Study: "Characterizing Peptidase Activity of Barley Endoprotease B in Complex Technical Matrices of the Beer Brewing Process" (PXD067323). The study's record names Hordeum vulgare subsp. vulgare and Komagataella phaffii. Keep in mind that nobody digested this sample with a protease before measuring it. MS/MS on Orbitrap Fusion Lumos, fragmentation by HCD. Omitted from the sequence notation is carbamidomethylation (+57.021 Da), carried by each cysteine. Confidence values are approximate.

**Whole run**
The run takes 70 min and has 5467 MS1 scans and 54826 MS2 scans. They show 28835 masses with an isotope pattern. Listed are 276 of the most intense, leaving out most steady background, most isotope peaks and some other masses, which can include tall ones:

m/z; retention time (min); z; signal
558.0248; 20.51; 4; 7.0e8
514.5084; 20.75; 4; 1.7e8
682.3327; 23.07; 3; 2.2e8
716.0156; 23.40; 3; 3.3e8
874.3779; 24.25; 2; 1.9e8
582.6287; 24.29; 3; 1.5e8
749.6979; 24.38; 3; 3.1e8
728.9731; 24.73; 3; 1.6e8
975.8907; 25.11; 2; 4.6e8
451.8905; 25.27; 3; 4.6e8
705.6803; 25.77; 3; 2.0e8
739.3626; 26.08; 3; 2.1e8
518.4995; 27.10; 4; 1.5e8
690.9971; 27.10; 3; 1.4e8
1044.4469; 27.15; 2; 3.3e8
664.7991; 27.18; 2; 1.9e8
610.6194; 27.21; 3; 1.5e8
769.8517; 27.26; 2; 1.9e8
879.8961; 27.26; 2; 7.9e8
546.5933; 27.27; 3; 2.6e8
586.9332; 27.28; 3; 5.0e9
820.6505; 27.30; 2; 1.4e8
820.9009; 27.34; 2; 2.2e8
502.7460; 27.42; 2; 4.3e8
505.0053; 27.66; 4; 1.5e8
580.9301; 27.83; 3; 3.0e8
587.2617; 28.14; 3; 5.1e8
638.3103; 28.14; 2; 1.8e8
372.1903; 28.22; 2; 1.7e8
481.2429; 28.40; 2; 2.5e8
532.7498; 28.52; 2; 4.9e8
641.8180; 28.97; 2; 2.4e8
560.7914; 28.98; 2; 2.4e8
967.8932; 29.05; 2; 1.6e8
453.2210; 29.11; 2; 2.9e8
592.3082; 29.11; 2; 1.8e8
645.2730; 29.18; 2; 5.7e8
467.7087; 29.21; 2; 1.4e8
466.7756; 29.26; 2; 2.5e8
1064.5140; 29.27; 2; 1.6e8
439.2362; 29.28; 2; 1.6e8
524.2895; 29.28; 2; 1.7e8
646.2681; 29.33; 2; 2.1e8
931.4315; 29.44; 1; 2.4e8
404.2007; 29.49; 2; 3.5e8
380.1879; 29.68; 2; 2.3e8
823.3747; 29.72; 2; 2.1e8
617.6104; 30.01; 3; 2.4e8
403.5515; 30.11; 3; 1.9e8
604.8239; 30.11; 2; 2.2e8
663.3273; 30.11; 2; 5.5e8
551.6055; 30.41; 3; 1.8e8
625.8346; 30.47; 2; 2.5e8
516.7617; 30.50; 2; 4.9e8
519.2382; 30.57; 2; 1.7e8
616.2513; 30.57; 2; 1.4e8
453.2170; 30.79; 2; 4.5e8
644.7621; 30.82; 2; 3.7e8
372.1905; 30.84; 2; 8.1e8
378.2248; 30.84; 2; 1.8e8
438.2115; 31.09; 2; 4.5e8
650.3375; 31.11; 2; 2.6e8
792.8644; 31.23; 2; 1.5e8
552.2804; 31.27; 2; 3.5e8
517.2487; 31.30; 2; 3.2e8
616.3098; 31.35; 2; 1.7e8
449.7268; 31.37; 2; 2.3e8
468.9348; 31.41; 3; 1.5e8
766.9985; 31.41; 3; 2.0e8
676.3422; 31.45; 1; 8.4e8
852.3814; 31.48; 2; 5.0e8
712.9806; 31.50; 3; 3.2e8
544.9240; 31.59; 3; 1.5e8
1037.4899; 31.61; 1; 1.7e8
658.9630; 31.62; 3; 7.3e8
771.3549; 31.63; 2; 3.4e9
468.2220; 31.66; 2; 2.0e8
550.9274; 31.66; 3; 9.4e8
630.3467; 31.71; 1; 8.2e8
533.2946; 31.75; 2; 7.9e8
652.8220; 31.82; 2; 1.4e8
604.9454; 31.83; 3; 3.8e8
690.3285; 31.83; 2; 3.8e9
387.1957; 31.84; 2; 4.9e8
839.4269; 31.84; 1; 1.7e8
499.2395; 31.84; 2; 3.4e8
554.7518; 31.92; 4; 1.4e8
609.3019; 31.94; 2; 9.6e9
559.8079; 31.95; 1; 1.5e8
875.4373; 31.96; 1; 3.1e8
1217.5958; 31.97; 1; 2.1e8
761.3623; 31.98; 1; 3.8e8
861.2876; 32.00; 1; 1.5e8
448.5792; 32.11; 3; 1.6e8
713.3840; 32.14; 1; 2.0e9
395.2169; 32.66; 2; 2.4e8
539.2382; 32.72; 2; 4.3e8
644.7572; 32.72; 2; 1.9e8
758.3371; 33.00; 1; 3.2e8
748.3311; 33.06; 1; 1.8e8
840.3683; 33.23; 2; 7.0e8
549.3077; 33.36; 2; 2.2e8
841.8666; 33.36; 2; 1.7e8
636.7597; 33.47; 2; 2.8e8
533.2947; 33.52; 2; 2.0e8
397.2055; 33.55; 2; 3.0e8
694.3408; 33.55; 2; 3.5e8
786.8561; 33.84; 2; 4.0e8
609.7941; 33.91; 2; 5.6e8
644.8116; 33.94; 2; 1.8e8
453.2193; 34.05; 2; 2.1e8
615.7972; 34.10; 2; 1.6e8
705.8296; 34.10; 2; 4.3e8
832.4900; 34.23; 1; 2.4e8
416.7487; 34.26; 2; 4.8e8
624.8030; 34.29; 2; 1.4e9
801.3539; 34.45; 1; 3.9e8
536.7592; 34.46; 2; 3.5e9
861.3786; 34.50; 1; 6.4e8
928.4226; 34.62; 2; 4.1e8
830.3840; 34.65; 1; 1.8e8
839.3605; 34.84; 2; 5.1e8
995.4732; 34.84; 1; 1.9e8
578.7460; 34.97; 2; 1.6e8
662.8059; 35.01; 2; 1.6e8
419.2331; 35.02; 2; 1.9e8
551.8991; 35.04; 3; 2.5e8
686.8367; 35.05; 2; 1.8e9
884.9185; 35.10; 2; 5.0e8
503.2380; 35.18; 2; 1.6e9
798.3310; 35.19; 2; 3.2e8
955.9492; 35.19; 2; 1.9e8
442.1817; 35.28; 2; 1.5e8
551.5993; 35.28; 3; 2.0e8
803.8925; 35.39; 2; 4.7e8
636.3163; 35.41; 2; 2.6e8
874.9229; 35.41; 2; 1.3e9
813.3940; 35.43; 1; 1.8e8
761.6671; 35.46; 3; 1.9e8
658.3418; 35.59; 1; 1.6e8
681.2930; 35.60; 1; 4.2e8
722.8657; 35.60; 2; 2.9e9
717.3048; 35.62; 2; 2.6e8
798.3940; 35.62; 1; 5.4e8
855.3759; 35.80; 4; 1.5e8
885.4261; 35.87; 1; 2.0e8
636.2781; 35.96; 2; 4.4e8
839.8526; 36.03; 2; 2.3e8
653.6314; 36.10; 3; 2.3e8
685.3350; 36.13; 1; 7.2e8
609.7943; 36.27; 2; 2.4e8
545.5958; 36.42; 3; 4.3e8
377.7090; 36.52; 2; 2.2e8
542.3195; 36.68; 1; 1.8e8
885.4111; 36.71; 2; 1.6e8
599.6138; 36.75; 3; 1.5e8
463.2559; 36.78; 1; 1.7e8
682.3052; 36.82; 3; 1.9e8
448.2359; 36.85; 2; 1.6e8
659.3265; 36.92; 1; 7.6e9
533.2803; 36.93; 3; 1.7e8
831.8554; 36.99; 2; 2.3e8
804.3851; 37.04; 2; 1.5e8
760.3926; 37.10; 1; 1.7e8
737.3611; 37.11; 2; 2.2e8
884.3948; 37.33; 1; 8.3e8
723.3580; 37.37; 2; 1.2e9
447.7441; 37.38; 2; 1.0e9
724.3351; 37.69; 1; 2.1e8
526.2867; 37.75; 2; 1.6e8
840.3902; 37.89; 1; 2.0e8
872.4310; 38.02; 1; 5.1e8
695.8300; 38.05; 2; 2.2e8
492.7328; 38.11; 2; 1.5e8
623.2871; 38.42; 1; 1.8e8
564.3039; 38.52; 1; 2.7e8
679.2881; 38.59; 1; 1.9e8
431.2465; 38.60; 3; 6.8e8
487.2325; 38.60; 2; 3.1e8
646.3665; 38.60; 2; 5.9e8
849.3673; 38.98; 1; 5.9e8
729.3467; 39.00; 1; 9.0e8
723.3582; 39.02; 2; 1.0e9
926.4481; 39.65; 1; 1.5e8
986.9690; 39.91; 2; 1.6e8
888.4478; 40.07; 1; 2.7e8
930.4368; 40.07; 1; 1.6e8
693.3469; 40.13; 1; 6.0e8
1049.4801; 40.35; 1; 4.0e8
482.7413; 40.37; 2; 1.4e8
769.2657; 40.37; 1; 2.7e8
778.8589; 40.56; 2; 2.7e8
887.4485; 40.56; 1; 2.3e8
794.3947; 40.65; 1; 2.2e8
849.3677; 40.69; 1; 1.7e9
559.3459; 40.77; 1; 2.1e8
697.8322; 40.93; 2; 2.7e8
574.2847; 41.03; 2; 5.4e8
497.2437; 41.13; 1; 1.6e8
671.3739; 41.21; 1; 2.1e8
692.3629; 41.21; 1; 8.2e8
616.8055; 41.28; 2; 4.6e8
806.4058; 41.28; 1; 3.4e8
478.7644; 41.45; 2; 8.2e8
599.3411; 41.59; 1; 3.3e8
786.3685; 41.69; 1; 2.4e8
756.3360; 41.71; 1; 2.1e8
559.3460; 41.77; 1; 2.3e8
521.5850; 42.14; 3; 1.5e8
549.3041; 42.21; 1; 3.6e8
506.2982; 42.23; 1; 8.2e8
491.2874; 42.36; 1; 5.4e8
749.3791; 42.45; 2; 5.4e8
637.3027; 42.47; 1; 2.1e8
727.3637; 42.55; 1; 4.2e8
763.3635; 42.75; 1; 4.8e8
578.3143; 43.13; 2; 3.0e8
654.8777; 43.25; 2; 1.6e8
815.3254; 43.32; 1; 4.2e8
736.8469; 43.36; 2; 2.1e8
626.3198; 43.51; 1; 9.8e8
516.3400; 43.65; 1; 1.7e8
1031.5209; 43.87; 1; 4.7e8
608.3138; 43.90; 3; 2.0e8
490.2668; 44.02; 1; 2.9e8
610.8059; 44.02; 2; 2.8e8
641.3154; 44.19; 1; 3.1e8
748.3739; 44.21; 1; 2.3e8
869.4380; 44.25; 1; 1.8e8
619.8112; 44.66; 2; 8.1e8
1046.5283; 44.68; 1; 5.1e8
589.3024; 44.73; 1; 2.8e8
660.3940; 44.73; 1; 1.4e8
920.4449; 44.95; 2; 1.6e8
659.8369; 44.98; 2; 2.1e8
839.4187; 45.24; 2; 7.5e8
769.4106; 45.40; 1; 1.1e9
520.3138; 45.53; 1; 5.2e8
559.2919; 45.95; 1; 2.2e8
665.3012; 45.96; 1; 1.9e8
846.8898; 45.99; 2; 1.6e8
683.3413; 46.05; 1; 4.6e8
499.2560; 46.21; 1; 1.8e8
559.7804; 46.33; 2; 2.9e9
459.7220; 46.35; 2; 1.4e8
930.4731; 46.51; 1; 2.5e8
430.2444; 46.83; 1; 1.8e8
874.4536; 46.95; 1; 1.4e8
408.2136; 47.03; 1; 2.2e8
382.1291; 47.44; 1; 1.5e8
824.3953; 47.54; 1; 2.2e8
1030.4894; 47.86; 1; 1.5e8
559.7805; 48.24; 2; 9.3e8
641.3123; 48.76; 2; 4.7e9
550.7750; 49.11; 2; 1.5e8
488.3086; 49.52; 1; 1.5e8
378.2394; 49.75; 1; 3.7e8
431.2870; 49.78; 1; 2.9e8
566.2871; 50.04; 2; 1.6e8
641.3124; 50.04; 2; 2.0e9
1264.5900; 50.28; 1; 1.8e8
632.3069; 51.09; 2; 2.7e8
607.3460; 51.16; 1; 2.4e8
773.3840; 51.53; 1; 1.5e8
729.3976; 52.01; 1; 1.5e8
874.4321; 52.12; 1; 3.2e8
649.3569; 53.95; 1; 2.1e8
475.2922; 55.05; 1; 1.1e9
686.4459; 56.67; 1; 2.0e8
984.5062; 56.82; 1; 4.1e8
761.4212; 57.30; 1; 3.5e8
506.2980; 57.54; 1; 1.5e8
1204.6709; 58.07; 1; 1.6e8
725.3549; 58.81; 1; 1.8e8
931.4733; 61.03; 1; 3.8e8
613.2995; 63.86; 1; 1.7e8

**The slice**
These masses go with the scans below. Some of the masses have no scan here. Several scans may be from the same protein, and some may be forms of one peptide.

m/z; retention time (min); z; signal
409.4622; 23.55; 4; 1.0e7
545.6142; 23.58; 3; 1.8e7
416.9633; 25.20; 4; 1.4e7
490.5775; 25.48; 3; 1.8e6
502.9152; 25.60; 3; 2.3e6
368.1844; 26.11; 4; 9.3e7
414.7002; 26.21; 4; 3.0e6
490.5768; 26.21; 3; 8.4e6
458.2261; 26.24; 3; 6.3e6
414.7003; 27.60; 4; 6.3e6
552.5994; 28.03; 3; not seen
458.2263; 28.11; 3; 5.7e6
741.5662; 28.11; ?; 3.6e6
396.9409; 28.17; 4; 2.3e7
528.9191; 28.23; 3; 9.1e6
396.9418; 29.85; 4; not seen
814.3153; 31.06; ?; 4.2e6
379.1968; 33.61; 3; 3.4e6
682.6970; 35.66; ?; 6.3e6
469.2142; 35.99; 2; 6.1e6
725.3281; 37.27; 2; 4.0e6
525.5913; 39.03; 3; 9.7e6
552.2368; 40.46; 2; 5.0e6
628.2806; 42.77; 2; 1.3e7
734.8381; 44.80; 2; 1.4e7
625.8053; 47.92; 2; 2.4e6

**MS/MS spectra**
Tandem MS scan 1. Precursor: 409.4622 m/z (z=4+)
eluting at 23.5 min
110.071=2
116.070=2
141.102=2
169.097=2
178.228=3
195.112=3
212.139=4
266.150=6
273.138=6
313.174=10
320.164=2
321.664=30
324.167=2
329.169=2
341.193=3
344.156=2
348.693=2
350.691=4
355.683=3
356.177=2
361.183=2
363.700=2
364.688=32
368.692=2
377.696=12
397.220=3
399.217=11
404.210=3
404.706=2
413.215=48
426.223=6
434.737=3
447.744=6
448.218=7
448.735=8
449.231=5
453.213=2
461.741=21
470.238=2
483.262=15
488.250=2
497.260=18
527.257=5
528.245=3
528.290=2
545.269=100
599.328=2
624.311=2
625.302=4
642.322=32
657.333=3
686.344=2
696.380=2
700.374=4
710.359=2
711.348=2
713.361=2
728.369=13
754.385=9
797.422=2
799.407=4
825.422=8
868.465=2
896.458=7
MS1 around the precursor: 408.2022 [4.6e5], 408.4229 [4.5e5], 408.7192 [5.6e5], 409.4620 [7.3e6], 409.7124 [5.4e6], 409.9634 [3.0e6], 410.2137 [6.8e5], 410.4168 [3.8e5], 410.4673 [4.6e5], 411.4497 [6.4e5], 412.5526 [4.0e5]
Proposed peptide: KRQDEAPPAPPSREG (prob. 99%)
Marked peaks: 545.27 [y5] | 413.22 [b7^2+] | 642.32 [y6] | 364.69 [b6^2+] | 321.66 [y6^2+] | 461.74 [b8^2+] | 497.26 [b9^2+] | 728.37 [b6] | 825.42 [b7] | 448.22 [y4] | 273.14 [y5^2+] | 266.15 [APP internal] | 527.26 [y5-H2O] | 700.37 [a6] | 657.33 [b5] | 355.68 [b6-H2O^2+] | 404.21 [b7-H2O^2+] | 195.11 [PP internal] | 528.25 [y5-NH3] | 341.19 [PSR internal] | 528.29 [b4] | 141.10 [AP-CO internal] | 404.71 [b7-NH3^2+] | 169.10 [AP internal] | 344.16 [y3-NH3] | 710.36 [b6-H2O] | 711.35 [b6-NH3] | 356.18 [b6-NH3^2+] | 470.24 [PSRE internal] | 797.42 [a7] | 713.36 [y7] | 329.17 [b5^2+] | 488.25 [b9-H2O^2+] | 624.31 [y6-H2O] | 361.18 [y3] | 320.16 [b5-H2O^2+]

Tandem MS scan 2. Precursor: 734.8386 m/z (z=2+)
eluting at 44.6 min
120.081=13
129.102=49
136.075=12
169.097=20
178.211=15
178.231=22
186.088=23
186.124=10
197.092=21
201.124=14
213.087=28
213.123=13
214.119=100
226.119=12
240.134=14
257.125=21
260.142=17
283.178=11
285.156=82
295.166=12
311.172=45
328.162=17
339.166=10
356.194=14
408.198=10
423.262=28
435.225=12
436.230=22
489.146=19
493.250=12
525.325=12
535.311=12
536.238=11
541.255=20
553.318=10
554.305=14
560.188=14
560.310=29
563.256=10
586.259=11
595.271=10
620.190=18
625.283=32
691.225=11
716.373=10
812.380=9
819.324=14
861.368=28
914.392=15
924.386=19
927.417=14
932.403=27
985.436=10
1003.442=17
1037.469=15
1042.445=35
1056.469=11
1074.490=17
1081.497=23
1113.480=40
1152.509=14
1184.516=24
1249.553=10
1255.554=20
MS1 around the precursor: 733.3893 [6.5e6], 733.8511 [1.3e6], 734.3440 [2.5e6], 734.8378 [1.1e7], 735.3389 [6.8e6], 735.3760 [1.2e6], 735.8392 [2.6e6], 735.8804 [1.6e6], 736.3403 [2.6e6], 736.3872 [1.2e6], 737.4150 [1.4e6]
Proposed peptide: VNAAADDEEMKLY (prob. 99%)
Marked peaks: 214.12 [b2] | 285.16 [b3] | 1113.48 [y9] | 1042.45 [y8] | 423.26 [y3] | 1184.52 [y10] | 257.13 [NAA internal] | 197.09 [b2-NH3] | 1255.55 [y11] | 489.15 [DDEE internal] | 328.16 [NAAA internal] | 927.42 [y7] | 356.19 [b4] | 554.31 [y4] | 136.08 [Y immonium] | 295.17 [y2] | 339.17 [b4-NH3] | 186.12 [a2]

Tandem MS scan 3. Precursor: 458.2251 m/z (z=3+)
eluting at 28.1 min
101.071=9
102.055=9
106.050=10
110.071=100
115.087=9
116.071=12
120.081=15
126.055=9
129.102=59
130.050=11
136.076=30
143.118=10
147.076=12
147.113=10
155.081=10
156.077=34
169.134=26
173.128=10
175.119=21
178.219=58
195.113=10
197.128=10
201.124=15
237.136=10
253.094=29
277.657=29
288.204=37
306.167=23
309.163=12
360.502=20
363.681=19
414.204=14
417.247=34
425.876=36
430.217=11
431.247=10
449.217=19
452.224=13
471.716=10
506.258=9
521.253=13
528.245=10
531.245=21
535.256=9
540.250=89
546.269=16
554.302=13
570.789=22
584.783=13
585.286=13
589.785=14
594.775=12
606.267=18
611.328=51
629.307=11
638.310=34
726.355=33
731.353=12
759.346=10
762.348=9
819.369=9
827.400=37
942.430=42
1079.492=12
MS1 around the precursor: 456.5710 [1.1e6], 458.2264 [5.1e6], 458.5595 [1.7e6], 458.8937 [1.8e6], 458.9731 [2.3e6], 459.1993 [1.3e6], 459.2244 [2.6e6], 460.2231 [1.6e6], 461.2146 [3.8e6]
Proposed peptide: PPVHDTDGHELR (prob. 99%)
Marked peaks: 110.07 [H immonium] | 540.25 [y9^2+] | 611.33 [y5] | 942.43 [y8] | 288.20 [y2] | 827.40 [y7] | 425.88 [y11^3+] | 638.31 [y11^2+] | 417.25 [y3] | 726.36 [y6] | 253.09 [HD internal] | 277.66 [y4^2+] | 169.13 [PV-CO internal] | 306.17 [y5^2+] | 531.25 [y9-H2O^2+] | 175.12 [y1] | 360.50 [y9^3+] | 449.22 [PVHD internal] | 363.68 [y6^2+] | 546.27 [b5] | 589.79 [y10^2+] | 414.20 [y7^2+] | 554.30 [y4] | 452.22 [parent-H2O^3+] | 1079.49 [y9] | 629.31 [b6-H2O] | 197.13 [PV internal] | 431.25 [b4] | 471.72 [y8^2+] | 195.11 [b2] | 237.14 [VH internal] | 102.06 [E immonium] | 762.35 [b7] | 819.37 [b8]

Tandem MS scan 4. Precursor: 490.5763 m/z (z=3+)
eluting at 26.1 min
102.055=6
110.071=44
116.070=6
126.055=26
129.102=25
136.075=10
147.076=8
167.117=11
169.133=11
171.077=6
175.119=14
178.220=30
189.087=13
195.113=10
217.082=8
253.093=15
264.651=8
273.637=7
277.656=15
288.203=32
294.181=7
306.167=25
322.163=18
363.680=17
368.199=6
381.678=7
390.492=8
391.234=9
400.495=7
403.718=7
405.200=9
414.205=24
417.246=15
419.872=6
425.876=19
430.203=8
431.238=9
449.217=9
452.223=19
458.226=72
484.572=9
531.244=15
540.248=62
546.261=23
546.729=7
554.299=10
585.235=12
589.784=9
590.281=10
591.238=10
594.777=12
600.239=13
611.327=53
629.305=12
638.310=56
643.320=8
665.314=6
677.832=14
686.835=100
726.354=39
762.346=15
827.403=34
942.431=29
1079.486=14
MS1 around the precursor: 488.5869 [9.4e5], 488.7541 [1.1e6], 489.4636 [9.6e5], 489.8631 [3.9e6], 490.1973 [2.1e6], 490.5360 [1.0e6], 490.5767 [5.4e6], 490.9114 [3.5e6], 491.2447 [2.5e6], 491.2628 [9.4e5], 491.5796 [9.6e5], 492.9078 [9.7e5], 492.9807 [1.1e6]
Relative to scan 3, this peptide measures about 97.05 Da heavier. Shared peaks include scan 3's y7, y7^2+, y8, y9, y9^2+, y10^2+, y11^2+ and y11^3+. Shifted by that mass: that scan's b5 to 643.32 (b6 here).
Proposed peptide: PPPVHDTDGHELR (prob. 99%)
Marked peaks: 686.84 [y12^2+] | 458.23 [y12^3+] | 540.25 [y9^2+] | 638.31 [y11^2+] | 611.33 [y5] | 110.07 [H immonium] | 726.35 [y6] | 827.40 [y7] | 288.20 [y2] | 942.43 [y8] | 306.17 [y5^2+] | 414.21 [y7^2+] | 425.88 [y11^3+] | 322.16 [b6^2+] | 363.68 [y6^2+] | 531.24 [y9-H2O^2+] | 417.25 [y3] | 277.66 [y4^2+] | 253.09 [HD internal] | 175.12 [y1] | 1079.49 [y9] | 677.83 [y12-H2O^2+] | 189.09 [DT-CO internal] | 629.31 [y11-H2O^2+] | 167.12 [a2] | 590.28 [y10^2+ isotope] | 195.11 [b2] | 554.30 [y4] | 391.23 [b4] | 405.20 [y7-H2O^2+] | 431.24 [PPVH internal] | 484.57 [parent-H2O^3+] | 449.22 [PVHD internal] | 589.78 [y10^2+] | 264.65 [b5^2+] | 217.08 [DT internal] | 430.20 [b8^2+] | 643.32 [b6] | 294.18 [PPV internal] | 102.06 [E immonium]

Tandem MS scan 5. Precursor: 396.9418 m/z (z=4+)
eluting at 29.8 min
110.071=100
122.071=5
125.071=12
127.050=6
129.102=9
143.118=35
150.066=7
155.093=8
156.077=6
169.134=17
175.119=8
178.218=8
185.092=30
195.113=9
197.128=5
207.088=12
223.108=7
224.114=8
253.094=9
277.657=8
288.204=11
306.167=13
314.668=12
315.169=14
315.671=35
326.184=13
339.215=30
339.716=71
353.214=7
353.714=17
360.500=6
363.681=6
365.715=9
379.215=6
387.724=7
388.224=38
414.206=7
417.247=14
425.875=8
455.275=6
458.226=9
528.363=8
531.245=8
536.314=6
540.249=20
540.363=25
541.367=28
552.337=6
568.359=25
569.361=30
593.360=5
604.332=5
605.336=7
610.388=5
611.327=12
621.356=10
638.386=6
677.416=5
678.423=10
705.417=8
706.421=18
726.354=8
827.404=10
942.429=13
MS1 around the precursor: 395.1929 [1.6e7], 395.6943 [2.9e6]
Compared with scan 4, this peptide measures about 115.03 Da heavier. Shared peaks include scan 4's y6, y6^2+, y7, y7^2+, y8, y9^2+, y11^3+ and y12^3+.
Proposed peptide: DPPPVHDTDGHELR (prob. 99%)
Marked peaks: 110.07 [H immonium] | 185.09 [a2] | 540.25 [y9^2+] | 417.25 [y3] | 942.43 [y8] | 306.17 [y5^2+] | 611.33 [y5] | 288.20 [y2] | 827.40 [y7] | 458.23 [y12^3+] | 425.88 [y11^3+] | 277.66 [y4^2+] | 726.35 [y6] | 531.25 [y9-H2O^2+] | 175.12 [y1] | 414.21 [y7^2+] | 363.68 [y6^2+] | 360.50 [y9^3+]

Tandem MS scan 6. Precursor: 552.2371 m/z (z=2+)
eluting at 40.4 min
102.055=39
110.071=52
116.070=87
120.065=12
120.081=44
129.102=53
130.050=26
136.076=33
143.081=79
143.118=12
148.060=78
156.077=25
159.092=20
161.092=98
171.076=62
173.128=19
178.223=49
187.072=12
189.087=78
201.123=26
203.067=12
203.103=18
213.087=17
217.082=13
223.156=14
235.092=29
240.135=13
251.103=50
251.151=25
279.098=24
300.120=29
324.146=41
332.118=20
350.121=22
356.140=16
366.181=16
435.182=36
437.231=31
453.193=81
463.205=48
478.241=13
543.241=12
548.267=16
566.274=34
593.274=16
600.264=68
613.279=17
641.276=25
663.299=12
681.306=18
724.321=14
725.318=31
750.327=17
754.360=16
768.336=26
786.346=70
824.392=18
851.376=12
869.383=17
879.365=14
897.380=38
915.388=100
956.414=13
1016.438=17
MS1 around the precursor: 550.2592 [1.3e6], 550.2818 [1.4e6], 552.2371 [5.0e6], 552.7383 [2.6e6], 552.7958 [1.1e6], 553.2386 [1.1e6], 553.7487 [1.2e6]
Proposed peptide: STEWHIDSE (prob. 99%)
Marked peaks: 915.39 [y7] | 161.09 [a2] | 453.19 [EWH internal] | 148.06 [y1] | 189.09 [b2] | 786.35 [y6] | 600.26 [y5] | 171.08 [b2-H2O] | 110.07 [H immonium] | 463.21 [y4] | 324.15 [WH internal] | 102.06 [E immonium] | 897.38 [y7-H2O] | 435.18 [EWH-H2O internal] | 566.27 [EWHI internal] | 437.23 [WHI internal] | 235.09 [y2] | 300.12 [b3-H2O] | 768.34 [y6-H2O] | 130.05 [y1-H2O] | 251.15 [HI internal] | 641.28 [b5] | 350.12 [y3] | 159.09 [W immonium] | 613.28 [a5] | 1016.44 [y8] | 869.38 [b7] | 366.18 [HID internal] | 754.36 [b6] | 223.16 [HI-CO internal] | 956.41 [b8] | 217.08 [y2-H2O] | 851.38 [b7-H2O] | 203.07 [DS internal]

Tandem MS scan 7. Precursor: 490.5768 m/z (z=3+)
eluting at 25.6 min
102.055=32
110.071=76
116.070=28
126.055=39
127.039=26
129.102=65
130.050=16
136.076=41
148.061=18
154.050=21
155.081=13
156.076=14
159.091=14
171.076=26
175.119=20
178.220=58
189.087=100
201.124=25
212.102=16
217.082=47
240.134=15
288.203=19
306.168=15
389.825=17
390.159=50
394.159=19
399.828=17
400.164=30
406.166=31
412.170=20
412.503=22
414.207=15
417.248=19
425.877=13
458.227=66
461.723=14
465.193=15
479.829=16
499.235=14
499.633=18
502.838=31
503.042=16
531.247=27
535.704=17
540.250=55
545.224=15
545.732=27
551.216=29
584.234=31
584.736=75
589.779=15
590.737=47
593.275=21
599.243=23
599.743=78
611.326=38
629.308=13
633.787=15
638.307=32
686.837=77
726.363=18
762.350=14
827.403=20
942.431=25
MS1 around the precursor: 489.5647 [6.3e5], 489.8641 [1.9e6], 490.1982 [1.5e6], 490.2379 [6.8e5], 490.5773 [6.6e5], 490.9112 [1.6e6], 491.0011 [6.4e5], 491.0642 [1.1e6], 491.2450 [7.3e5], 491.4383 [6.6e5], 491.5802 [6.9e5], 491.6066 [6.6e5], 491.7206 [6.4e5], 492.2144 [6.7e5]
Same precursor as scan 4. Recurring here: scan 4's y7^2+, y8, y9^2+, y10^2+, y11^2+, y11^3+, y12^2+ and y12^3+.
Proposed peptide: PPPVHDTDGHELR (prob. 99%)
Marked peaks: 686.84 [y12^2+] | 110.07 [H immonium] | 458.23 [y12^3+] | 540.25 [y9^2+] | 611.33 [y5] | 102.06 [E immonium] | 638.31 [y11^2+] | 531.25 [y9-H2O^2+] | 942.43 [y8] | 827.40 [y7] | 175.12 [y1] | 288.20 [y2] | 417.25 [y3] | 726.36 [y6] | 414.21 [y7^2+] | 306.17 [y5^2+] | 589.78 [y10^2+] | 425.88 [y11^3+] | 629.31 [y11-H2O^2+]

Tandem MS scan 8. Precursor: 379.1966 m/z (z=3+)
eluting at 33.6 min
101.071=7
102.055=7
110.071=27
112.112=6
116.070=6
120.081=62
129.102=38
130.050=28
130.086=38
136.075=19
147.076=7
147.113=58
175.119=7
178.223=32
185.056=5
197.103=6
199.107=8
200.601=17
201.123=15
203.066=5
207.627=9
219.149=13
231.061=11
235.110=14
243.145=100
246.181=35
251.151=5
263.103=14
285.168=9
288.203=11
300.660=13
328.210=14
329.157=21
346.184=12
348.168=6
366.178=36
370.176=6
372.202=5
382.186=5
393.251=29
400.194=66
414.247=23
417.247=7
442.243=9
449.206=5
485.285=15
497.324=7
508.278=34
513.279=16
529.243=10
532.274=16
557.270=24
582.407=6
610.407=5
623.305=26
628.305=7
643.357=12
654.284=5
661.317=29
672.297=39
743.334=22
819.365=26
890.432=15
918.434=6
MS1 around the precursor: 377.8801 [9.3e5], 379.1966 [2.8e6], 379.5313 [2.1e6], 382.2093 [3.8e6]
Proposed peptide: AGRDLDDFVK (prob. 99%)
Marked peaks: 400.19 [b4] | 120.08 [F immonium] | 147.11 [y1] | 129.10 [y1-H2O] | 130.09 [y1-NH3] | 246.18 [y2] | 508.28 [y4] | 393.25 [y3] | 623.31 [y5] | 743.33 [b7] | 329.16 [GRD internal] | 200.60 [b4^2+] | 513.28 [b5] | 485.29 [a5] | 442.24 [GRDL internal] | 285.17 [b3] | 628.31 [b6] | 101.07 [a2] | 372.20 [a4] | 382.19 [b4-H2O]

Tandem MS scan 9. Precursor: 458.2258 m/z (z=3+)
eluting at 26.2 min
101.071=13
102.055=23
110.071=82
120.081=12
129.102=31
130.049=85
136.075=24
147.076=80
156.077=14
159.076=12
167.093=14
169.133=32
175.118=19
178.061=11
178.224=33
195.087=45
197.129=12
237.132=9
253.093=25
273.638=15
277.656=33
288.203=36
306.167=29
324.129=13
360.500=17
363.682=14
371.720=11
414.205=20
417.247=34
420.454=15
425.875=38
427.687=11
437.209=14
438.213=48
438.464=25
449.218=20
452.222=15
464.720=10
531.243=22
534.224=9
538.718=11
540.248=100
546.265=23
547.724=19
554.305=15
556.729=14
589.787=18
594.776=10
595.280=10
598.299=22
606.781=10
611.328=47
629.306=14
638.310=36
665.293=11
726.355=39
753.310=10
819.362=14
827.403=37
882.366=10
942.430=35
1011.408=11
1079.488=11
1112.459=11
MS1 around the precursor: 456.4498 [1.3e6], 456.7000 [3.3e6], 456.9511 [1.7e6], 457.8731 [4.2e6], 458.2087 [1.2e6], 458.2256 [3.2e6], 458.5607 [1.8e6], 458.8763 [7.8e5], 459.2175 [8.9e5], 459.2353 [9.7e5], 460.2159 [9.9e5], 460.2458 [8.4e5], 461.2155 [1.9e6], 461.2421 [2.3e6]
The same precursor as scan 3, but 2 min earlier. The peaks in common include scan 3's y7^2+, y8, y9, y9^2+, y9^3+, y10^2+, y11^2+ and y11^3+.
Proposed peptide: PPVHDTDGHELR (prob. 99%)
Marked peaks: 540.25 [y9^2+] | 110.07 [H immonium] | 611.33 [y5] | 195.09 [GH internal] | 726.36 [y6] | 425.88 [y11^3+] | 827.40 [y7] | 288.20 [y2] | 638.31 [y11^2+] | 942.43 [y8] | 417.25 [y3] | 277.66 [y4^2+] | 169.13 [PV-CO internal] | 306.17 [y5^2+] | 253.09 [HD internal] | 546.27 [b5] | 102.06 [E immonium] | 531.24 [y9-H2O^2+] | 449.22 [PVHD internal] | 414.21 [y7^2+] | 175.12 [y1] | 589.79 [y10^2+] | 360.50 [y9^3+] | 273.64 [b5^2+] | 452.22 [parent-H2O^3+] | 554.31 [y4] | 363.68 [y6^2+] | 819.36 [b8] | 629.31 [b6-H2O] | 167.09 [GH-CO internal] | 324.13 [GHE internal] | 197.13 [PV internal] | 665.29 [PVHDTD internal] | 1079.49 [y9]

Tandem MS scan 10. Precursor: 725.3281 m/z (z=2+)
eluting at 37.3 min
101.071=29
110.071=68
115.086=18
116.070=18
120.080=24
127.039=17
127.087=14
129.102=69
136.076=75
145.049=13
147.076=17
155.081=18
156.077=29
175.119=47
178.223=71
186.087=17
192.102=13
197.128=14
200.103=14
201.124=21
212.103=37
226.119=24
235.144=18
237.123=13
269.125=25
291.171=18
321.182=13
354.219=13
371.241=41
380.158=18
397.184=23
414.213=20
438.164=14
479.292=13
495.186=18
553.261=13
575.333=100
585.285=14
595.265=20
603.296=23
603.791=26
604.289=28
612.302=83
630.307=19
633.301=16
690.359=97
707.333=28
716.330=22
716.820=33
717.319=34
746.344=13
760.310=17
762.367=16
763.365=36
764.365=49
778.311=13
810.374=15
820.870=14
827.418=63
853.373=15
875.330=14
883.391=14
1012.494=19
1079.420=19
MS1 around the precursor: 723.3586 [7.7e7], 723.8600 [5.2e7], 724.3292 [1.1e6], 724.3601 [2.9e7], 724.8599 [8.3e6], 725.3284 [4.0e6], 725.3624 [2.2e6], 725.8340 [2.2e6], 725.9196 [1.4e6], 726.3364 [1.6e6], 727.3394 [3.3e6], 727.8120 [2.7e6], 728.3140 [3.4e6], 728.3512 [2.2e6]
Proposed peptide: (-17.03)-QDPNGQHDGFPVR (prob. 99%)
Marked peaks: 575.33 [y5] | 690.36 [y6] | 612.30 [y11^2+] | 110.07 [H immonium] | 827.42 [y7] | 175.12 [y1] | 371.24 [y3] | 212.10 [PN internal] | 717.32 [parent-NH3^2+ isotope] | 716.82 [parent-NH3^2+] | 101.07 [Q immonium] | 604.29 [y11-NH3^2+ isotope] | 603.79 [y11-NH3^2+] | 269.13 [PNG internal] | 120.08 [F immonium] | 603.30 [y11-H2O^2+] | 397.18 [PNGQ internal] | 716.33 [parent-H2O^2+] | 414.21 [y7^2+] | 1012.49 [y9] | 1079.42 [b10] | 495.19 [b5] | 186.09 [GQ internal] | 760.31 [b7] | 875.33 [b8] | 438.16 [b4] | 197.13 [PV internal] | 354.22 [y3-NH3]

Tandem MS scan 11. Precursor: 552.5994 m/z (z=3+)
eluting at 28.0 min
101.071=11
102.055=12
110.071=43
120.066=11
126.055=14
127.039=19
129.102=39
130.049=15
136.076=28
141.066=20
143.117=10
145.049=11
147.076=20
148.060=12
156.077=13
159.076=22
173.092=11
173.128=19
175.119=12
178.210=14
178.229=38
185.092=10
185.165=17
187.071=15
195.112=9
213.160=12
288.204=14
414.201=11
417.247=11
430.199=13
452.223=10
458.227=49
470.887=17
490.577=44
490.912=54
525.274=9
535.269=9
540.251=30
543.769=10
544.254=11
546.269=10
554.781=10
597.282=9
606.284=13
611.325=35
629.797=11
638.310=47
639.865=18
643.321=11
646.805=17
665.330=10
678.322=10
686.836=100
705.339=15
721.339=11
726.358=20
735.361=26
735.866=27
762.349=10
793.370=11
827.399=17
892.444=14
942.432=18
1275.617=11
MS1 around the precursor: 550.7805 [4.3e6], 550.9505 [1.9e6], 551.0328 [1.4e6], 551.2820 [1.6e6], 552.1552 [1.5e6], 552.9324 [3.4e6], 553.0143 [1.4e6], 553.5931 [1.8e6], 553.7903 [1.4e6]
Compared with scan 5, the neutral mass is about 71.04 Da heavier. The peaks in common include that scan's y3, y5, y6, y7, y7^2+, y8, y9^2+ and y12^3+.
Proposed peptide: ADPPPVHDTDGHELR (prob. 99%)
Marked peaks: 686.84 [y12^2+] | 490.91 [y13^3+ isotope] | 458.23 [y12^3+] | 638.31 [y11^2+] | 490.58 [y13^3+] | 110.07 [H immonium] | 611.33 [y5] | 540.25 [y9^2+] | 735.87 [y13^2+ isotope] | 735.36 [y13^2+] | 159.08 [a2] | 726.36 [y6] | 942.43 [y8] | 827.40 [y7] | 187.07 [b2] | 288.20 [y2] | 175.12 [y1] | 102.06 [E immonium] | 417.25 [y3] | 643.32 [PPPVHD internal] | 1275.62 [y11] | 629.80 [y11-NH3^2+] | 414.20 [y7^2+] | 546.27 [PPVHD internal] | 678.32 [y12-NH3^2+]

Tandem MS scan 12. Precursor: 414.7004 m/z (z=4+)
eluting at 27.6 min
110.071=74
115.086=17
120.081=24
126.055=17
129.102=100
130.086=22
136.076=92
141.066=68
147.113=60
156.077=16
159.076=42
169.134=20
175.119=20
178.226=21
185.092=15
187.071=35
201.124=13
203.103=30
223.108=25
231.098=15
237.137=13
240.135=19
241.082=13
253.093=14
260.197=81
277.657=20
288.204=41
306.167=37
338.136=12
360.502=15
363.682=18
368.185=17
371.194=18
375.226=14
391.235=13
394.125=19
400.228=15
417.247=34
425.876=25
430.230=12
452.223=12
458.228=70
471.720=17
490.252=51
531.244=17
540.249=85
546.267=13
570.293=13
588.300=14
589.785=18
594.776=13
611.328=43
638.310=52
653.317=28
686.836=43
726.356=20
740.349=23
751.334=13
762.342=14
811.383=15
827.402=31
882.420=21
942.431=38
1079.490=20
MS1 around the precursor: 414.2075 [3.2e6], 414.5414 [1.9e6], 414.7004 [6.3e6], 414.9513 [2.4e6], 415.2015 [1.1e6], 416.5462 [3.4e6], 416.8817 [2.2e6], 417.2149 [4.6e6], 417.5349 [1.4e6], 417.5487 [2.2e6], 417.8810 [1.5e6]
Same neutral mass as scan 11, at another charge and at about the same time. Shared peaks include scan 11's y5, y6, y7, y8, y9^2+, y11^2+, y12^2+ and y12^3+.
Proposed peptide: ADPPPVHDTDGHELR (prob. 99%)
Marked peaks: 540.25 [y9^2+] | 110.07 [H immonium] | 458.23 [y12^3+] | 638.31 [y11^2+] | 686.84 [y12^2+] | 611.33 [y5] | 159.08 [a2] | 288.20 [y2] | 942.43 [y8] | 306.17 [y5^2+] | 187.07 [b2] | 417.25 [y3] | 827.40 [y7] | 425.88 [y11^3+] | 175.12 [y1] | 1079.49 [y9] | 726.36 [y6] | 277.66 [y4^2+] | 363.68 [y6^2+] | 589.79 [y10^2+] | 368.19 [y13^4+] | 471.72 [y8^2+] | 531.24 [y9-H2O^2+] | 360.50 [y9^3+] | 811.38 [b8-H2O] | 253.09 [HD internal] | 391.24 [PPPV internal] | 546.27 [PPVHD internal] | 237.14 [VH internal]

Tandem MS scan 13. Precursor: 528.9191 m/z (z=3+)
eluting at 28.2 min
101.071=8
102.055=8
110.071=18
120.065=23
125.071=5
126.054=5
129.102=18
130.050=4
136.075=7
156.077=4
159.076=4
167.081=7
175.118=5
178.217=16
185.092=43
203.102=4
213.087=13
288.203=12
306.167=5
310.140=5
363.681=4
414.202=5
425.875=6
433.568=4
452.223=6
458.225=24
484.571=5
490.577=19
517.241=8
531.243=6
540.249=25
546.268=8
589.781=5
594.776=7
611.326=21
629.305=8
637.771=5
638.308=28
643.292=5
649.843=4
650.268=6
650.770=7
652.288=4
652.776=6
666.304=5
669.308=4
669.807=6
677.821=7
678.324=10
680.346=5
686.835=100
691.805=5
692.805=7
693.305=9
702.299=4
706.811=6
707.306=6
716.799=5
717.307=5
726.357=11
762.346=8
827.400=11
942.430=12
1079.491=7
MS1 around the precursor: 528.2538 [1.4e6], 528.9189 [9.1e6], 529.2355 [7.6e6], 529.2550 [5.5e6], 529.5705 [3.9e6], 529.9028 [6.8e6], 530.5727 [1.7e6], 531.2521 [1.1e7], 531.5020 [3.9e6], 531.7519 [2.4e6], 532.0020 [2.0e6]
Same neutral mass as scan 5, at another charge, but 2 min earlier. Shared peaks include scan 5's y6, y6^2+, y7, y7^2+, y8, y9^2+, y11^3+ and y12^3+.
Proposed peptide: DPPPVHDTDGHELR (prob. 99%)
Marked peaks: 686.84 [y12^2+] | 185.09 [a2] | 638.31 [y11^2+] | 540.25 [y9^2+] | 458.23 [y12^3+] | 611.33 [y5] | 490.58 [y13^3+] | 110.07 [H immonium] | 213.09 [b2] | 942.43 [y8] | 288.20 [y2] | 827.40 [y7] | 726.36 [y6] | 678.32 [y12-NH3^2+] | 102.06 [E immonium] | 629.31 [y11-H2O^2+] | 546.27 [PPVHD internal] | 1079.49 [y9] | 425.88 [y11^3+] | 531.24 [y9-H2O^2+] | 306.17 [y5^2+] | 175.12 [y1] | 414.20 [y7^2+] | 310.14 [b3] | 589.78 [y10^2+] | 363.68 [y6^2+]

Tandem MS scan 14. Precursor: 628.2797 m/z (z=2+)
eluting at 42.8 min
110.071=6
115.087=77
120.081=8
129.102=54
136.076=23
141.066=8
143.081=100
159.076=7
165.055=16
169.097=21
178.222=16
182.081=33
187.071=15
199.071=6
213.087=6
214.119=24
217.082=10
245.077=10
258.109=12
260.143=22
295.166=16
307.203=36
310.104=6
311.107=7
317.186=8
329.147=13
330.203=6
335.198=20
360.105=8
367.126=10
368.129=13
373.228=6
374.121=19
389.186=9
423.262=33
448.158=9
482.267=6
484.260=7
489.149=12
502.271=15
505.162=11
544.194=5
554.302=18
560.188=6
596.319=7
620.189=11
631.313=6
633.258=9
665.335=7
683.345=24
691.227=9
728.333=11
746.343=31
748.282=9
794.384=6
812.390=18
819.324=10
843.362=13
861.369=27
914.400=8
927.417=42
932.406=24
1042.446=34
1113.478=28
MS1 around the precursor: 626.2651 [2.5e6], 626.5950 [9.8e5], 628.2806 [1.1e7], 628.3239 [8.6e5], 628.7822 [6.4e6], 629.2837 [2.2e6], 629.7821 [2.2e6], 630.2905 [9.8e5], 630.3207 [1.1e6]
Against scan 2, the neutral mass is about 213.12 Da lighter. Recurring here: scan 2's y2, y3, y4, y7, y8 and y9. Moved by the same mass: scan 2's b4 to 143.08 (b2 here).
Proposed peptide: AAADDEEMKLY (prob. 99%)
Marked peaks: 143.08 [b2] | 115.09 [a2] | 927.42 [y7] | 1042.45 [y8] | 182.08 [y1] | 423.26 [y3] | 1113.48 [y9] | 214.12 [b3] | 683.35 [y5] | 136.08 [Y immonium] | 260.14 [MK internal] | 374.12 [DEE internal] | 554.30 [y4] | 812.39 [y6] | 295.17 [y2] | 187.07 [AD internal] | 502.27 [EMKL internal] | 329.15 [b4] | 258.11 [AAD internal] | 489.15 [DDEE internal] | 505.16 [DEEM internal] | 217.08 [DE-CO internal] | 245.08 [DE internal] | 389.19 [EMK internal] | 360.11 [DDE internal] | 159.08 [AD-CO internal] | 665.34 [y5-H2O] | 794.38 [y6-H2O] | 373.23 [MKL internal]

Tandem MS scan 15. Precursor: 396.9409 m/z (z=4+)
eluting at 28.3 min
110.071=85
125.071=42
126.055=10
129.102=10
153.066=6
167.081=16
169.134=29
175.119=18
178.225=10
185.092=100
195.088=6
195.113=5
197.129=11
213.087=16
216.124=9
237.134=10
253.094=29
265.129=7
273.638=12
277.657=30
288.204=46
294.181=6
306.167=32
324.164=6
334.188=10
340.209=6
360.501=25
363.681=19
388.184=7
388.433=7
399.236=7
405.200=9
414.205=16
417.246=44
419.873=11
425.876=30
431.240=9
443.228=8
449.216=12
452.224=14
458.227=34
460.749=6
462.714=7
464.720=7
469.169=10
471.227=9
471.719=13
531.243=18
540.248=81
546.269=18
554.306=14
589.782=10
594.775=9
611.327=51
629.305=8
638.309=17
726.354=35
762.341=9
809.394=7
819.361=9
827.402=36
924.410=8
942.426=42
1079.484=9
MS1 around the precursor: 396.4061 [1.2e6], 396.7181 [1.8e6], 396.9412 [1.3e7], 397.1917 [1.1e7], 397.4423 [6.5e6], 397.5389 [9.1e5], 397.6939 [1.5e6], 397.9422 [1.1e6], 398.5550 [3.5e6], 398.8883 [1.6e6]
The same neutral mass as scan 13, in a different charge state and at about the same time. Recurring here: that scan's y7^2+, y8, y9, y9^2+, y10^2+, y11^2+, y11^3+ and y12^3+.
Proposed peptide: DPPPVHDTDGHELR (prob. 99%)
Marked peaks: 185.09 [a2] | 110.07 [H immonium] | 540.25 [y9^2+] | 611.33 [y5] | 288.20 [y2] | 417.25 [y3] | 942.43 [y8] | 827.40 [y7] | 726.35 [y6] | 458.23 [y12^3+] | 306.17 [y5^2+] | 425.88 [y11^3+] | 277.66 [y4^2+] | 169.13 [PV-CO internal] | 253.09 [HD internal] | 360.50 [y9^3+] | 363.68 [y6^2+] | 546.27 [PPVHD internal] | 175.12 [y1] | 531.24 [y9-H2O^2+] | 638.31 [y11^2+] | 213.09 [b2] | 414.21 [y7^2+] | 554.31 [y4] | 471.72 [y8^2+] | 449.22 [PVHD internal] | 197.13 [PV internal] | 589.78 [y10^2+] | 469.17 [HDTD internal] | 237.13 [VH internal] | 334.19 [PVH internal] | 431.24 [PPVH internal] | 1079.48 [y9] | 405.20 [y7-H2O^2+] | 629.31 [y11-H2O^2+] | 399.24 [y3-H2O] | 809.39 [y7-H2O] | 462.71 [y8-H2O^2+] | 294.18 [PPV internal] | 195.09 [GH internal] | 195.11 [PP internal]

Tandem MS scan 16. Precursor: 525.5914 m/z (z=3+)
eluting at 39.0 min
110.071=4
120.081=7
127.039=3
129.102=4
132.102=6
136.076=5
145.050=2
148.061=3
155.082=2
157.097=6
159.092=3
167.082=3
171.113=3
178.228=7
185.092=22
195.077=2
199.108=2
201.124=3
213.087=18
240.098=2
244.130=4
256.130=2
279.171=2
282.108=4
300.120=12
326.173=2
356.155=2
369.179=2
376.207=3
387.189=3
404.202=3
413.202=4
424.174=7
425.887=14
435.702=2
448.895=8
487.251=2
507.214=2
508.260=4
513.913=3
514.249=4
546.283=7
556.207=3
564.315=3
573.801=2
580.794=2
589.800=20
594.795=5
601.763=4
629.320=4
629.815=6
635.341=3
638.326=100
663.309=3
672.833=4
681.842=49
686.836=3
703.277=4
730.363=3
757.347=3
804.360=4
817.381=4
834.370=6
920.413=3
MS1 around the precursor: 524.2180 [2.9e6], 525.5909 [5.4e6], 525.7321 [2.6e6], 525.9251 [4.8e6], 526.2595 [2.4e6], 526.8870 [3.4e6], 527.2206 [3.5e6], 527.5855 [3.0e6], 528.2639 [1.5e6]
Proposed peptide: DPSPSGRENAFRIE (prob. 99%)
Marked peaks: 638.33 [y11^2+] | 681.84 [y12^2+] | 185.09 [a2] | 589.80 [y10^2+] | 213.09 [b2] | 425.89 [y11^3+] | 300.12 [b3] | 120.08 [F immonium] | 546.28 [y9^2+] | 629.82 [y11-NH3^2+] | 282.11 [b3-H2O] | 629.32 [y11-H2O^2+] | 672.83 [y12-H2O^2+] | 148.06 [y1] | 730.36 [y13^2+] | 564.32 [y4] | 195.08 [b2-H2O] | 369.18 [PSPS internal] | 487.25 [y13^3+] | 580.79 [y10-H2O^2+]

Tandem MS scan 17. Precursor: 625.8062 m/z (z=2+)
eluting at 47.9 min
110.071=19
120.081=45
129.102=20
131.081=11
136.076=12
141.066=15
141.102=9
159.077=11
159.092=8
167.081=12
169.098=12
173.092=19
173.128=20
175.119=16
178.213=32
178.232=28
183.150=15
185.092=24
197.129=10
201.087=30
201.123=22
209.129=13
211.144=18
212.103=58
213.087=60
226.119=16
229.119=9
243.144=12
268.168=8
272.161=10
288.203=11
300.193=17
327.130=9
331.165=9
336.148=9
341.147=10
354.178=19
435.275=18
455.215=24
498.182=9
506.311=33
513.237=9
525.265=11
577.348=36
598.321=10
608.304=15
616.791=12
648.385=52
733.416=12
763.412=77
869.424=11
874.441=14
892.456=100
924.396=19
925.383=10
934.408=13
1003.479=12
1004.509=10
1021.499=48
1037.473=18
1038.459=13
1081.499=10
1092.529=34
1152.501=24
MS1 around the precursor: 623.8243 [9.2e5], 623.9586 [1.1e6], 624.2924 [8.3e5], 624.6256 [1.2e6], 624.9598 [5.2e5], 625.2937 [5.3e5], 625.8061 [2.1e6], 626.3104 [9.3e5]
Proposed peptide: GTAEEDAAAFIR (prob. 99%)
Marked peaks: 892.46 [y8] | 763.41 [y7] | 212.10 [b3-H2O] | 648.39 [y6] | 1021.50 [y9] | 120.08 [F immonium] | 577.35 [y5] | 1092.53 [y10] | 506.31 [y4] | 201.09 [AE internal] | 173.09 [TA internal] | 435.28 [y3] | 175.12 [y1] | 141.07 [b2-H2O] | 874.44 [y8-H2O] | 1003.48 [y9-H2O] | 131.08 [a2] | 159.08 [b2] | 288.20 [y2] | 341.15 [b4-H2O]

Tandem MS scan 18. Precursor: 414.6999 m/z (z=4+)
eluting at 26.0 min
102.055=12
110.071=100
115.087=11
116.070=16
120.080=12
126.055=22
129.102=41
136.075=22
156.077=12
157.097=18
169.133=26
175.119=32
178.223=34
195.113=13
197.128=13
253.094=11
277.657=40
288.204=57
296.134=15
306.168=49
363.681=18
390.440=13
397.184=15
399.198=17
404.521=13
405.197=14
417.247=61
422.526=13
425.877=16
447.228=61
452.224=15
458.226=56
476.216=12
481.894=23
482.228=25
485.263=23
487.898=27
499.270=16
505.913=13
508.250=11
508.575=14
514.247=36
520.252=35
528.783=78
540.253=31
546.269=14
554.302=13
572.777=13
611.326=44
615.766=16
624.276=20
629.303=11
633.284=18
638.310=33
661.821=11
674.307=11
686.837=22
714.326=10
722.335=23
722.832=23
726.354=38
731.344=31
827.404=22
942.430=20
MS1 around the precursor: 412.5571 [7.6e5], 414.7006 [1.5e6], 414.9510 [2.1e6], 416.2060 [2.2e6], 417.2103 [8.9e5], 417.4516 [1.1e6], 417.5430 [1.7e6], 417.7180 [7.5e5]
Same precursor as scan 12, but 2 min earlier. Shared peaks include that scan's y6^2+, y7, y8, y9^2+, y11^2+, y11^3+, y12^2+ and y12^3+.
Proposed peptide: ADPPPVHDTDGHELR (prob. 99%)
Marked peaks: 110.07 [H immonium] | 417.25 [y3] | 288.20 [y2] | 458.23 [y12^3+] | 306.17 [y5^2+] | 611.33 [y5] | 277.66 [y4^2+] | 726.35 [y6] | 638.31 [y11^2+] | 175.12 [y1] | 540.25 [y9^2+] | 169.13 [PV-CO internal] | 686.84 [y12^2+] | 827.40 [y7] | 942.43 [y8] | 363.68 [y6^2+] | 425.88 [y11^3+] | 405.20 [y7-H2O^2+] | 546.27 [PPVHD internal] | 554.30 [y4] | 195.11 [PP internal] | 197.13 [PV internal] | 102.06 [E immonium] | 253.09 [HD internal] | 629.30 [y11-H2O^2+]

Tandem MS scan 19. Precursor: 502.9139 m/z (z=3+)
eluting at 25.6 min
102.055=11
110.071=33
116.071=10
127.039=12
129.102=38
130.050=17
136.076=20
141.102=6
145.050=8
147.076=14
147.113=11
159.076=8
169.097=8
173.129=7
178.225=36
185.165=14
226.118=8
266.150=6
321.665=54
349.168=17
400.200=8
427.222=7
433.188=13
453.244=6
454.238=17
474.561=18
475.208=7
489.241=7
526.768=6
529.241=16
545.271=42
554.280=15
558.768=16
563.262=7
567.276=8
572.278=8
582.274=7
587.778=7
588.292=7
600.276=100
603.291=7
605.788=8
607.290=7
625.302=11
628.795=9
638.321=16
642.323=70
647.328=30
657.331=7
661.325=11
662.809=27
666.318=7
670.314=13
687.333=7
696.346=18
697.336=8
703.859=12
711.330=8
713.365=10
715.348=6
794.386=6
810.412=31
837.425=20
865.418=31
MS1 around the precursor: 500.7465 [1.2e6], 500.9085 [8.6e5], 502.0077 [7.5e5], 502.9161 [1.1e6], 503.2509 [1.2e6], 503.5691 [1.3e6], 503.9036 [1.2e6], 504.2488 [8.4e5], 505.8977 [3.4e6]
Compared with scan 1, the neutral mass is about 128.10 Da lighter. The peaks in common include that scan's y5, y6, y6^2+ and y7. Moved by the same mass, divided by the ion's charge: scan 1's b4 to 400.20 (b3 here), b5 to 529.24 (b4 here), b6 to 600.28 (b5 here), b7 to 697.34 (b6 here), b7^2+ to 349.17 (b6^2+ here).
Proposed peptide: RQDEAPPAPPSREG (prob. 99%)
Marked peaks: 600.28 [b5] | 642.32 [y6] | 321.67 [y6^2+] | 545.27 [y5] | 810.41 [y8] | 865.42 [b8] | 837.43 [a8] | 696.35 [y7-NH3] | 349.17 [b6^2+] | 454.24 [y9^2+] | 529.24 [b4] | 554.28 [y11^2+] | 102.06 [E immonium] | 625.30 [y6-NH3] | 713.37 [y7] | 400.20 [b3] | 169.10 [AP internal] | 572.28 [a5] | 697.34 [b6] | 582.27 [b5-H2O] | 141.10 [AP-CO internal] | 266.15 [APP internal] | 794.39 [b7]

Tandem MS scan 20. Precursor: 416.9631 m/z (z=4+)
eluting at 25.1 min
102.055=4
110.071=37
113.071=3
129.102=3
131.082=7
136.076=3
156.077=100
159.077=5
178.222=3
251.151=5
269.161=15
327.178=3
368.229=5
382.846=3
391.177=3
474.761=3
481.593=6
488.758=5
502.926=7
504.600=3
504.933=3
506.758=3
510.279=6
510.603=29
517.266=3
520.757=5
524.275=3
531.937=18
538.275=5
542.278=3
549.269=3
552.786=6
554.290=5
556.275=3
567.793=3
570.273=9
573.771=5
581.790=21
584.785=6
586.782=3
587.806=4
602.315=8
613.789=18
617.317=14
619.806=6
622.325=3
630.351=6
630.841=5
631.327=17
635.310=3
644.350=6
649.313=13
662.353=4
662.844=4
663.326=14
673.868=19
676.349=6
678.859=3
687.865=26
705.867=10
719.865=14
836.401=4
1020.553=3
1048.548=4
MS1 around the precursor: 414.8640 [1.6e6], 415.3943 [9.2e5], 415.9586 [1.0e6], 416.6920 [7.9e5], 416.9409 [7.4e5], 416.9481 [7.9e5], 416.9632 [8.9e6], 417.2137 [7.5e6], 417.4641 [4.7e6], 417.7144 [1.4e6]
Proposed peptide: ASM(+15.99)RPPGRGGGAGEVLH (prob. 98%)
Marked peaks: 156.08 [y1] | 110.07 [H immonium] | 531.94 [y16^3+] | 269.16 [y2] | 649.31 [b14^2+] | 602.32 [y13^2+] | 131.08 [a2] | 502.93 [y15^3+] | 584.79 [b13^2+] | 554.29 [y5] | 159.08 [b2] | 368.23 [y3] | 520.76 [b11^2+] | 251.15 [y2-H2O] | 102.06 [E immonium] | 391.18 [SM(+15.99)R internal] | 556.28 [b12^2+]

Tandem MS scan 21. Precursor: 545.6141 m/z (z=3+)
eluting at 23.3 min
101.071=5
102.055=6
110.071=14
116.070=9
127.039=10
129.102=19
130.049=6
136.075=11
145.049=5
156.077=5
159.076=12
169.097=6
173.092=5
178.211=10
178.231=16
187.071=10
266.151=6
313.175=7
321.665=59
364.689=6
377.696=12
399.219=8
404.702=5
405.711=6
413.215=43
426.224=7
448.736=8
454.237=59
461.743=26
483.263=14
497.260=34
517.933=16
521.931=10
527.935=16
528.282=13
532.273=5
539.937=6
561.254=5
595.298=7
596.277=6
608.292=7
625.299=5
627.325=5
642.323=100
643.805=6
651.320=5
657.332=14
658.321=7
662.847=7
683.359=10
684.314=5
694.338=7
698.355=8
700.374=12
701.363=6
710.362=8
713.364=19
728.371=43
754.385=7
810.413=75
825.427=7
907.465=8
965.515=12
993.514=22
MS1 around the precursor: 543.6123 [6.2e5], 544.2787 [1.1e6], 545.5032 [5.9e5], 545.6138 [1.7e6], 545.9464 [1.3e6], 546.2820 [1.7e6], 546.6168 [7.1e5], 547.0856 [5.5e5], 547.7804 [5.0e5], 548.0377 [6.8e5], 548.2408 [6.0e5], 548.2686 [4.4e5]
The same neutral mass as scan 1, at another charge and at about the same time. Recurring here: that scan's b6^2+, b7, b7^2+, b8^2+, b9^2+, y6, y6^2+ and y7.
Proposed peptide: KRQDEAPPAPPSREG (prob. 90%)
Marked peaks: 642.32 [y6] | 810.41 [y8] | 454.24 [y9^2+] | 321.67 [y6^2+] | 413.22 [b7^2+] | 728.37 [b6] | 497.26 [b9^2+] | 461.74 [b8^2+] | 993.51 [b9] | 713.36 [y7] | 657.33 [b5] | 965.52 [a9] | 700.37 [a6] | 187.07 [y2-H2O] | 907.47 [y9] | 710.36 [b6-H2O] | 825.43 [b7] | 539.94 [parent-NH3^3+] | 364.69 [b6^2+] | 266.15 [APP internal] | 405.71 [y8^2+] | 169.10 [AP internal] | 102.06 [E immonium] | 101.07 [Q immonium] | 625.30 [y6-NH3] | 404.70 [b7-NH3^2+]

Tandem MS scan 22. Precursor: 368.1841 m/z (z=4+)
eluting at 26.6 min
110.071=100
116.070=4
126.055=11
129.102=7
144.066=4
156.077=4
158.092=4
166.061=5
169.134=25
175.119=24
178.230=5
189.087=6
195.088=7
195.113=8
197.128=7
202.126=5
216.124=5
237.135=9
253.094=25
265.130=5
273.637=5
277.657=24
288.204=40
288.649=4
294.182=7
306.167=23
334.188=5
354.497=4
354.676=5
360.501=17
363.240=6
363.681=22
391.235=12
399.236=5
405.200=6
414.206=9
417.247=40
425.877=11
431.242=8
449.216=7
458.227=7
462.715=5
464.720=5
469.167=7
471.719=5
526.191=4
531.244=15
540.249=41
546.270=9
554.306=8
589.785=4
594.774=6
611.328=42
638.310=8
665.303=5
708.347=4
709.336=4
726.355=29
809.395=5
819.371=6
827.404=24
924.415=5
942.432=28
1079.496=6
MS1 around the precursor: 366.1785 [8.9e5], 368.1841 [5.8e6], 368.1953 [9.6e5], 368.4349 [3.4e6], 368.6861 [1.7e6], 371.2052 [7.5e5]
The same neutral mass as scan 4, at another charge and at about the same time. Shared peaks include scan 4's y7^2+, y8, y9, y9^2+, y10^2+, y11^2+, y11^3+ and y12^3+.
Proposed peptide: PPPVHDTDGHELR (prob. 99%)
Marked peaks: 110.07 [H immonium] | 611.33 [y5] | 540.25 [y9^2+] | 288.20 [y2] | 417.25 [y3] | 726.36 [y6] | 942.43 [y8] | 169.13 [PV-CO internal] | 253.09 [HD internal] | 277.66 [y4^2+] | 827.40 [y7] | 175.12 [y1] | 306.17 [y5^2+] | 363.68 [y6^2+] | 360.50 [y9^3+] | 531.24 [y9-H2O^2+] | 391.24 [b4] | 425.88 [y11^3+] | 546.27 [PPVHD internal] | 414.21 [y7^2+] | 237.14 [VH internal] | 195.11 [b2] | 431.24 [PPVH internal] | 554.31 [y4] | 638.31 [y11^2+] | 449.22 [PVHD internal] | 458.23 [y12^3+] | 197.13 [PV internal] | 294.18 [PPV internal] | 195.09 [GH internal] | 469.17 [HDTD internal] | 1079.50 [y9] | 363.24 [a4] | 405.20 [y7-H2O^2+] | 809.40 [y7-H2O] | 334.19 [PVH internal] | 354.68 [y6-H2O^2+] | 471.72 [y8^2+] | 399.24 [y3-H2O] | 924.42 [y8-H2O] | 462.72 [y8-H2O^2+] | 158.09 [y1-NH3] | 589.79 [y10^2+] | 708.35 [y6-H2O] | 709.34 [y6-NH3]

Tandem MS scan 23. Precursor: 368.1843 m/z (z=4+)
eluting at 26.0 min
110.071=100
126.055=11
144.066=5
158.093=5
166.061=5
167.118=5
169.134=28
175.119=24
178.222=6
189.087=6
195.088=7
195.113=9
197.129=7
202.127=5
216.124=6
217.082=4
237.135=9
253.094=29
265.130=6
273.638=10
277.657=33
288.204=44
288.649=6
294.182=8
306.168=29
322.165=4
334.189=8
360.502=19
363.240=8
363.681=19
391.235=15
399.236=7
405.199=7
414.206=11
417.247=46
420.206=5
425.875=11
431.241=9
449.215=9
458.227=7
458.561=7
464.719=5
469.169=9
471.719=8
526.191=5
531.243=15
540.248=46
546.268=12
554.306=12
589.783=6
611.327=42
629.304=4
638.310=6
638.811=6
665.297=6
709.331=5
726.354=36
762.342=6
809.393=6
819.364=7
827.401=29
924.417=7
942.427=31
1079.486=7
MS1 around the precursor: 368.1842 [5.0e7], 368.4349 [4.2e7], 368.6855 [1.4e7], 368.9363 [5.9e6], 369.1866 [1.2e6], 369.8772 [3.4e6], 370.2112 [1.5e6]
The same neutral mass as scan 7, in a different charge state and at about the same time. Shared peaks include that scan's y7, y7^2+, y8, y9^2+, y10^2+, y11^2+, y11^3+ and y12^3+.
Proposed peptide: PPPVHDTDGHELR (prob. 99%)
Marked peaks: 110.07 [H immonium] | 417.25 [y3] | 540.25 [y9^2+] | 288.20 [y2] | 611.33 [y5] | 726.35 [y6] | 277.66 [y4^2+] | 942.43 [y8] | 253.09 [HD internal] | 827.40 [y7] | 306.17 [y5^2+] | 169.13 [PV-CO internal] | 175.12 [y1] | 363.68 [y6^2+] | 360.50 [y9^3+] | 391.24 [b4] | 531.24 [y9-H2O^2+] | 554.31 [y4] | 546.27 [PPVHD internal] | 414.21 [y7^2+] | 425.88 [y11^3+] | 195.11 [b2] | 469.17 [HDTD internal] | 431.24 [PPVH internal] | 449.22 [PVHD internal] | 237.14 [VH internal] | 294.18 [PPV internal] | 363.24 [a4] | 471.72 [y8^2+] | 334.19 [PVH internal] | 405.20 [y7-H2O^2+] | 1079.49 [y9] | 458.56 [y12^3+ isotope] | 195.09 [GH internal] | 197.13 [PV internal] | 458.23 [y12^3+] | 399.24 [y3-H2O] | 924.42 [y8-H2O] | 638.81 [y11^2+ isotope] | 189.09 [DT-CO internal] | 589.78 [y10^2+] | 638.31 [y11^2+] | 809.39 [y7-H2O] | 709.33 [y6-NH3] | 158.09 [y1-NH3] | 167.12 [a2] | 629.30 [y11-H2O^2+] | 217.08 [DT internal] | 322.17 [b6^2+]

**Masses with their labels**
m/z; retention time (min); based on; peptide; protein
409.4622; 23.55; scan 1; KRQDEAPPAPPSREG; Predicted protein (F2E8C1)
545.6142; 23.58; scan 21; KRQDEAPPAPPSREG; Predicted protein (F2E8C1)
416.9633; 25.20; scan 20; ASM(+15.99)RPPGRGGGAGEVLH; Predicted protein (F2E8C1)
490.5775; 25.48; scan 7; PPPVHDTDGHELR; Predicted protein (F2E8J4)
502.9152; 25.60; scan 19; RQDEAPPAPPSREG; Predicted protein (F2E8C1)
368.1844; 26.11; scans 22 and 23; PPPVHDTDGHELR; Predicted protein (F2E8J4)
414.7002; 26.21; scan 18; ADPPPVHDTDGHELR; Predicted protein (F2E8J4)
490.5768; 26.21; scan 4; PPPVHDTDGHELR; Predicted protein (F2E8J4)
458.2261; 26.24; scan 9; PPVHDTDGHELR; Predicted protein (F2E8J4)
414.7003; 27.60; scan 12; ADPPPVHDTDGHELR; Predicted protein (F2E8J4)
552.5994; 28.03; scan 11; ADPPPVHDTDGHELR; Predicted protein (F2E8J4)
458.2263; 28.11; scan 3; PPVHDTDGHELR; Predicted protein (F2E8J4)
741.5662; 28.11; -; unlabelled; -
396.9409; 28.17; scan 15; DPPPVHDTDGHELR; Predicted protein (F2E8J4)
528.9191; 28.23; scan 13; DPPPVHDTDGHELR; Predicted protein (F2E8J4)
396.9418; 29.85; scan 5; DPPPVHDTDGHELR; Predicted protein (F2E8J4)
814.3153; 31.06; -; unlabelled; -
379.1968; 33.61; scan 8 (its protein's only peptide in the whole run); AGRDLDDFVK; protein disulfide-isomerase (A0A8I6WFM8) (rests on one peptide)
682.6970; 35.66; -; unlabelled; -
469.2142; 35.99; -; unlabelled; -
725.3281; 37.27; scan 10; (-17.03)-QDPNGQHDGFPVR; Predicted protein (F2E8J4)
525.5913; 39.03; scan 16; DPSPSGRENAFRIE; Predicted protein (F2E8J4)
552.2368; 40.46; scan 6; STEWHIDSE; Predicted protein (F2E8J4)
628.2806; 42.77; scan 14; AAADDEEMKLY; Acidic protein (A0A8I6WY15)
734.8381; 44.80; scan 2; VNAAADDEEMKLY; Acidic protein (A0A8I6WY15)
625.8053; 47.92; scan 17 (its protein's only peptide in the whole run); GTAEEDAAAFIR; Succinate--CoA ligase [ADP-forming] subunit alpha, mitochondrial (F2E7X7) (rests on one peptide)

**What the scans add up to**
- Scans 1, 19, 20 and 21: 3 peptides of Predicted protein (LOC123397836, F2E8C1, Hordeum vulgare). These scans cover residues 30-46 and 106-120 of its 121 residues.
- Scans 2 and 14: 2 peptides of Acidic protein (LOC123450373, A0A8I6WY15, Hordeum vulgare). These scans cover residues 98-110 of its 133 residues.
- Scans 3, 4, 5, 6, 7, 9, 10, 11, 12, 13, 15, 16, 18, 22 and 23: 7 peptides of Predicted protein (LOC123430560, F2E8J4, Hordeum vulgare). These scans cover residues 24-38, 72-84, 116-124 and 139-152 of its 204 residues.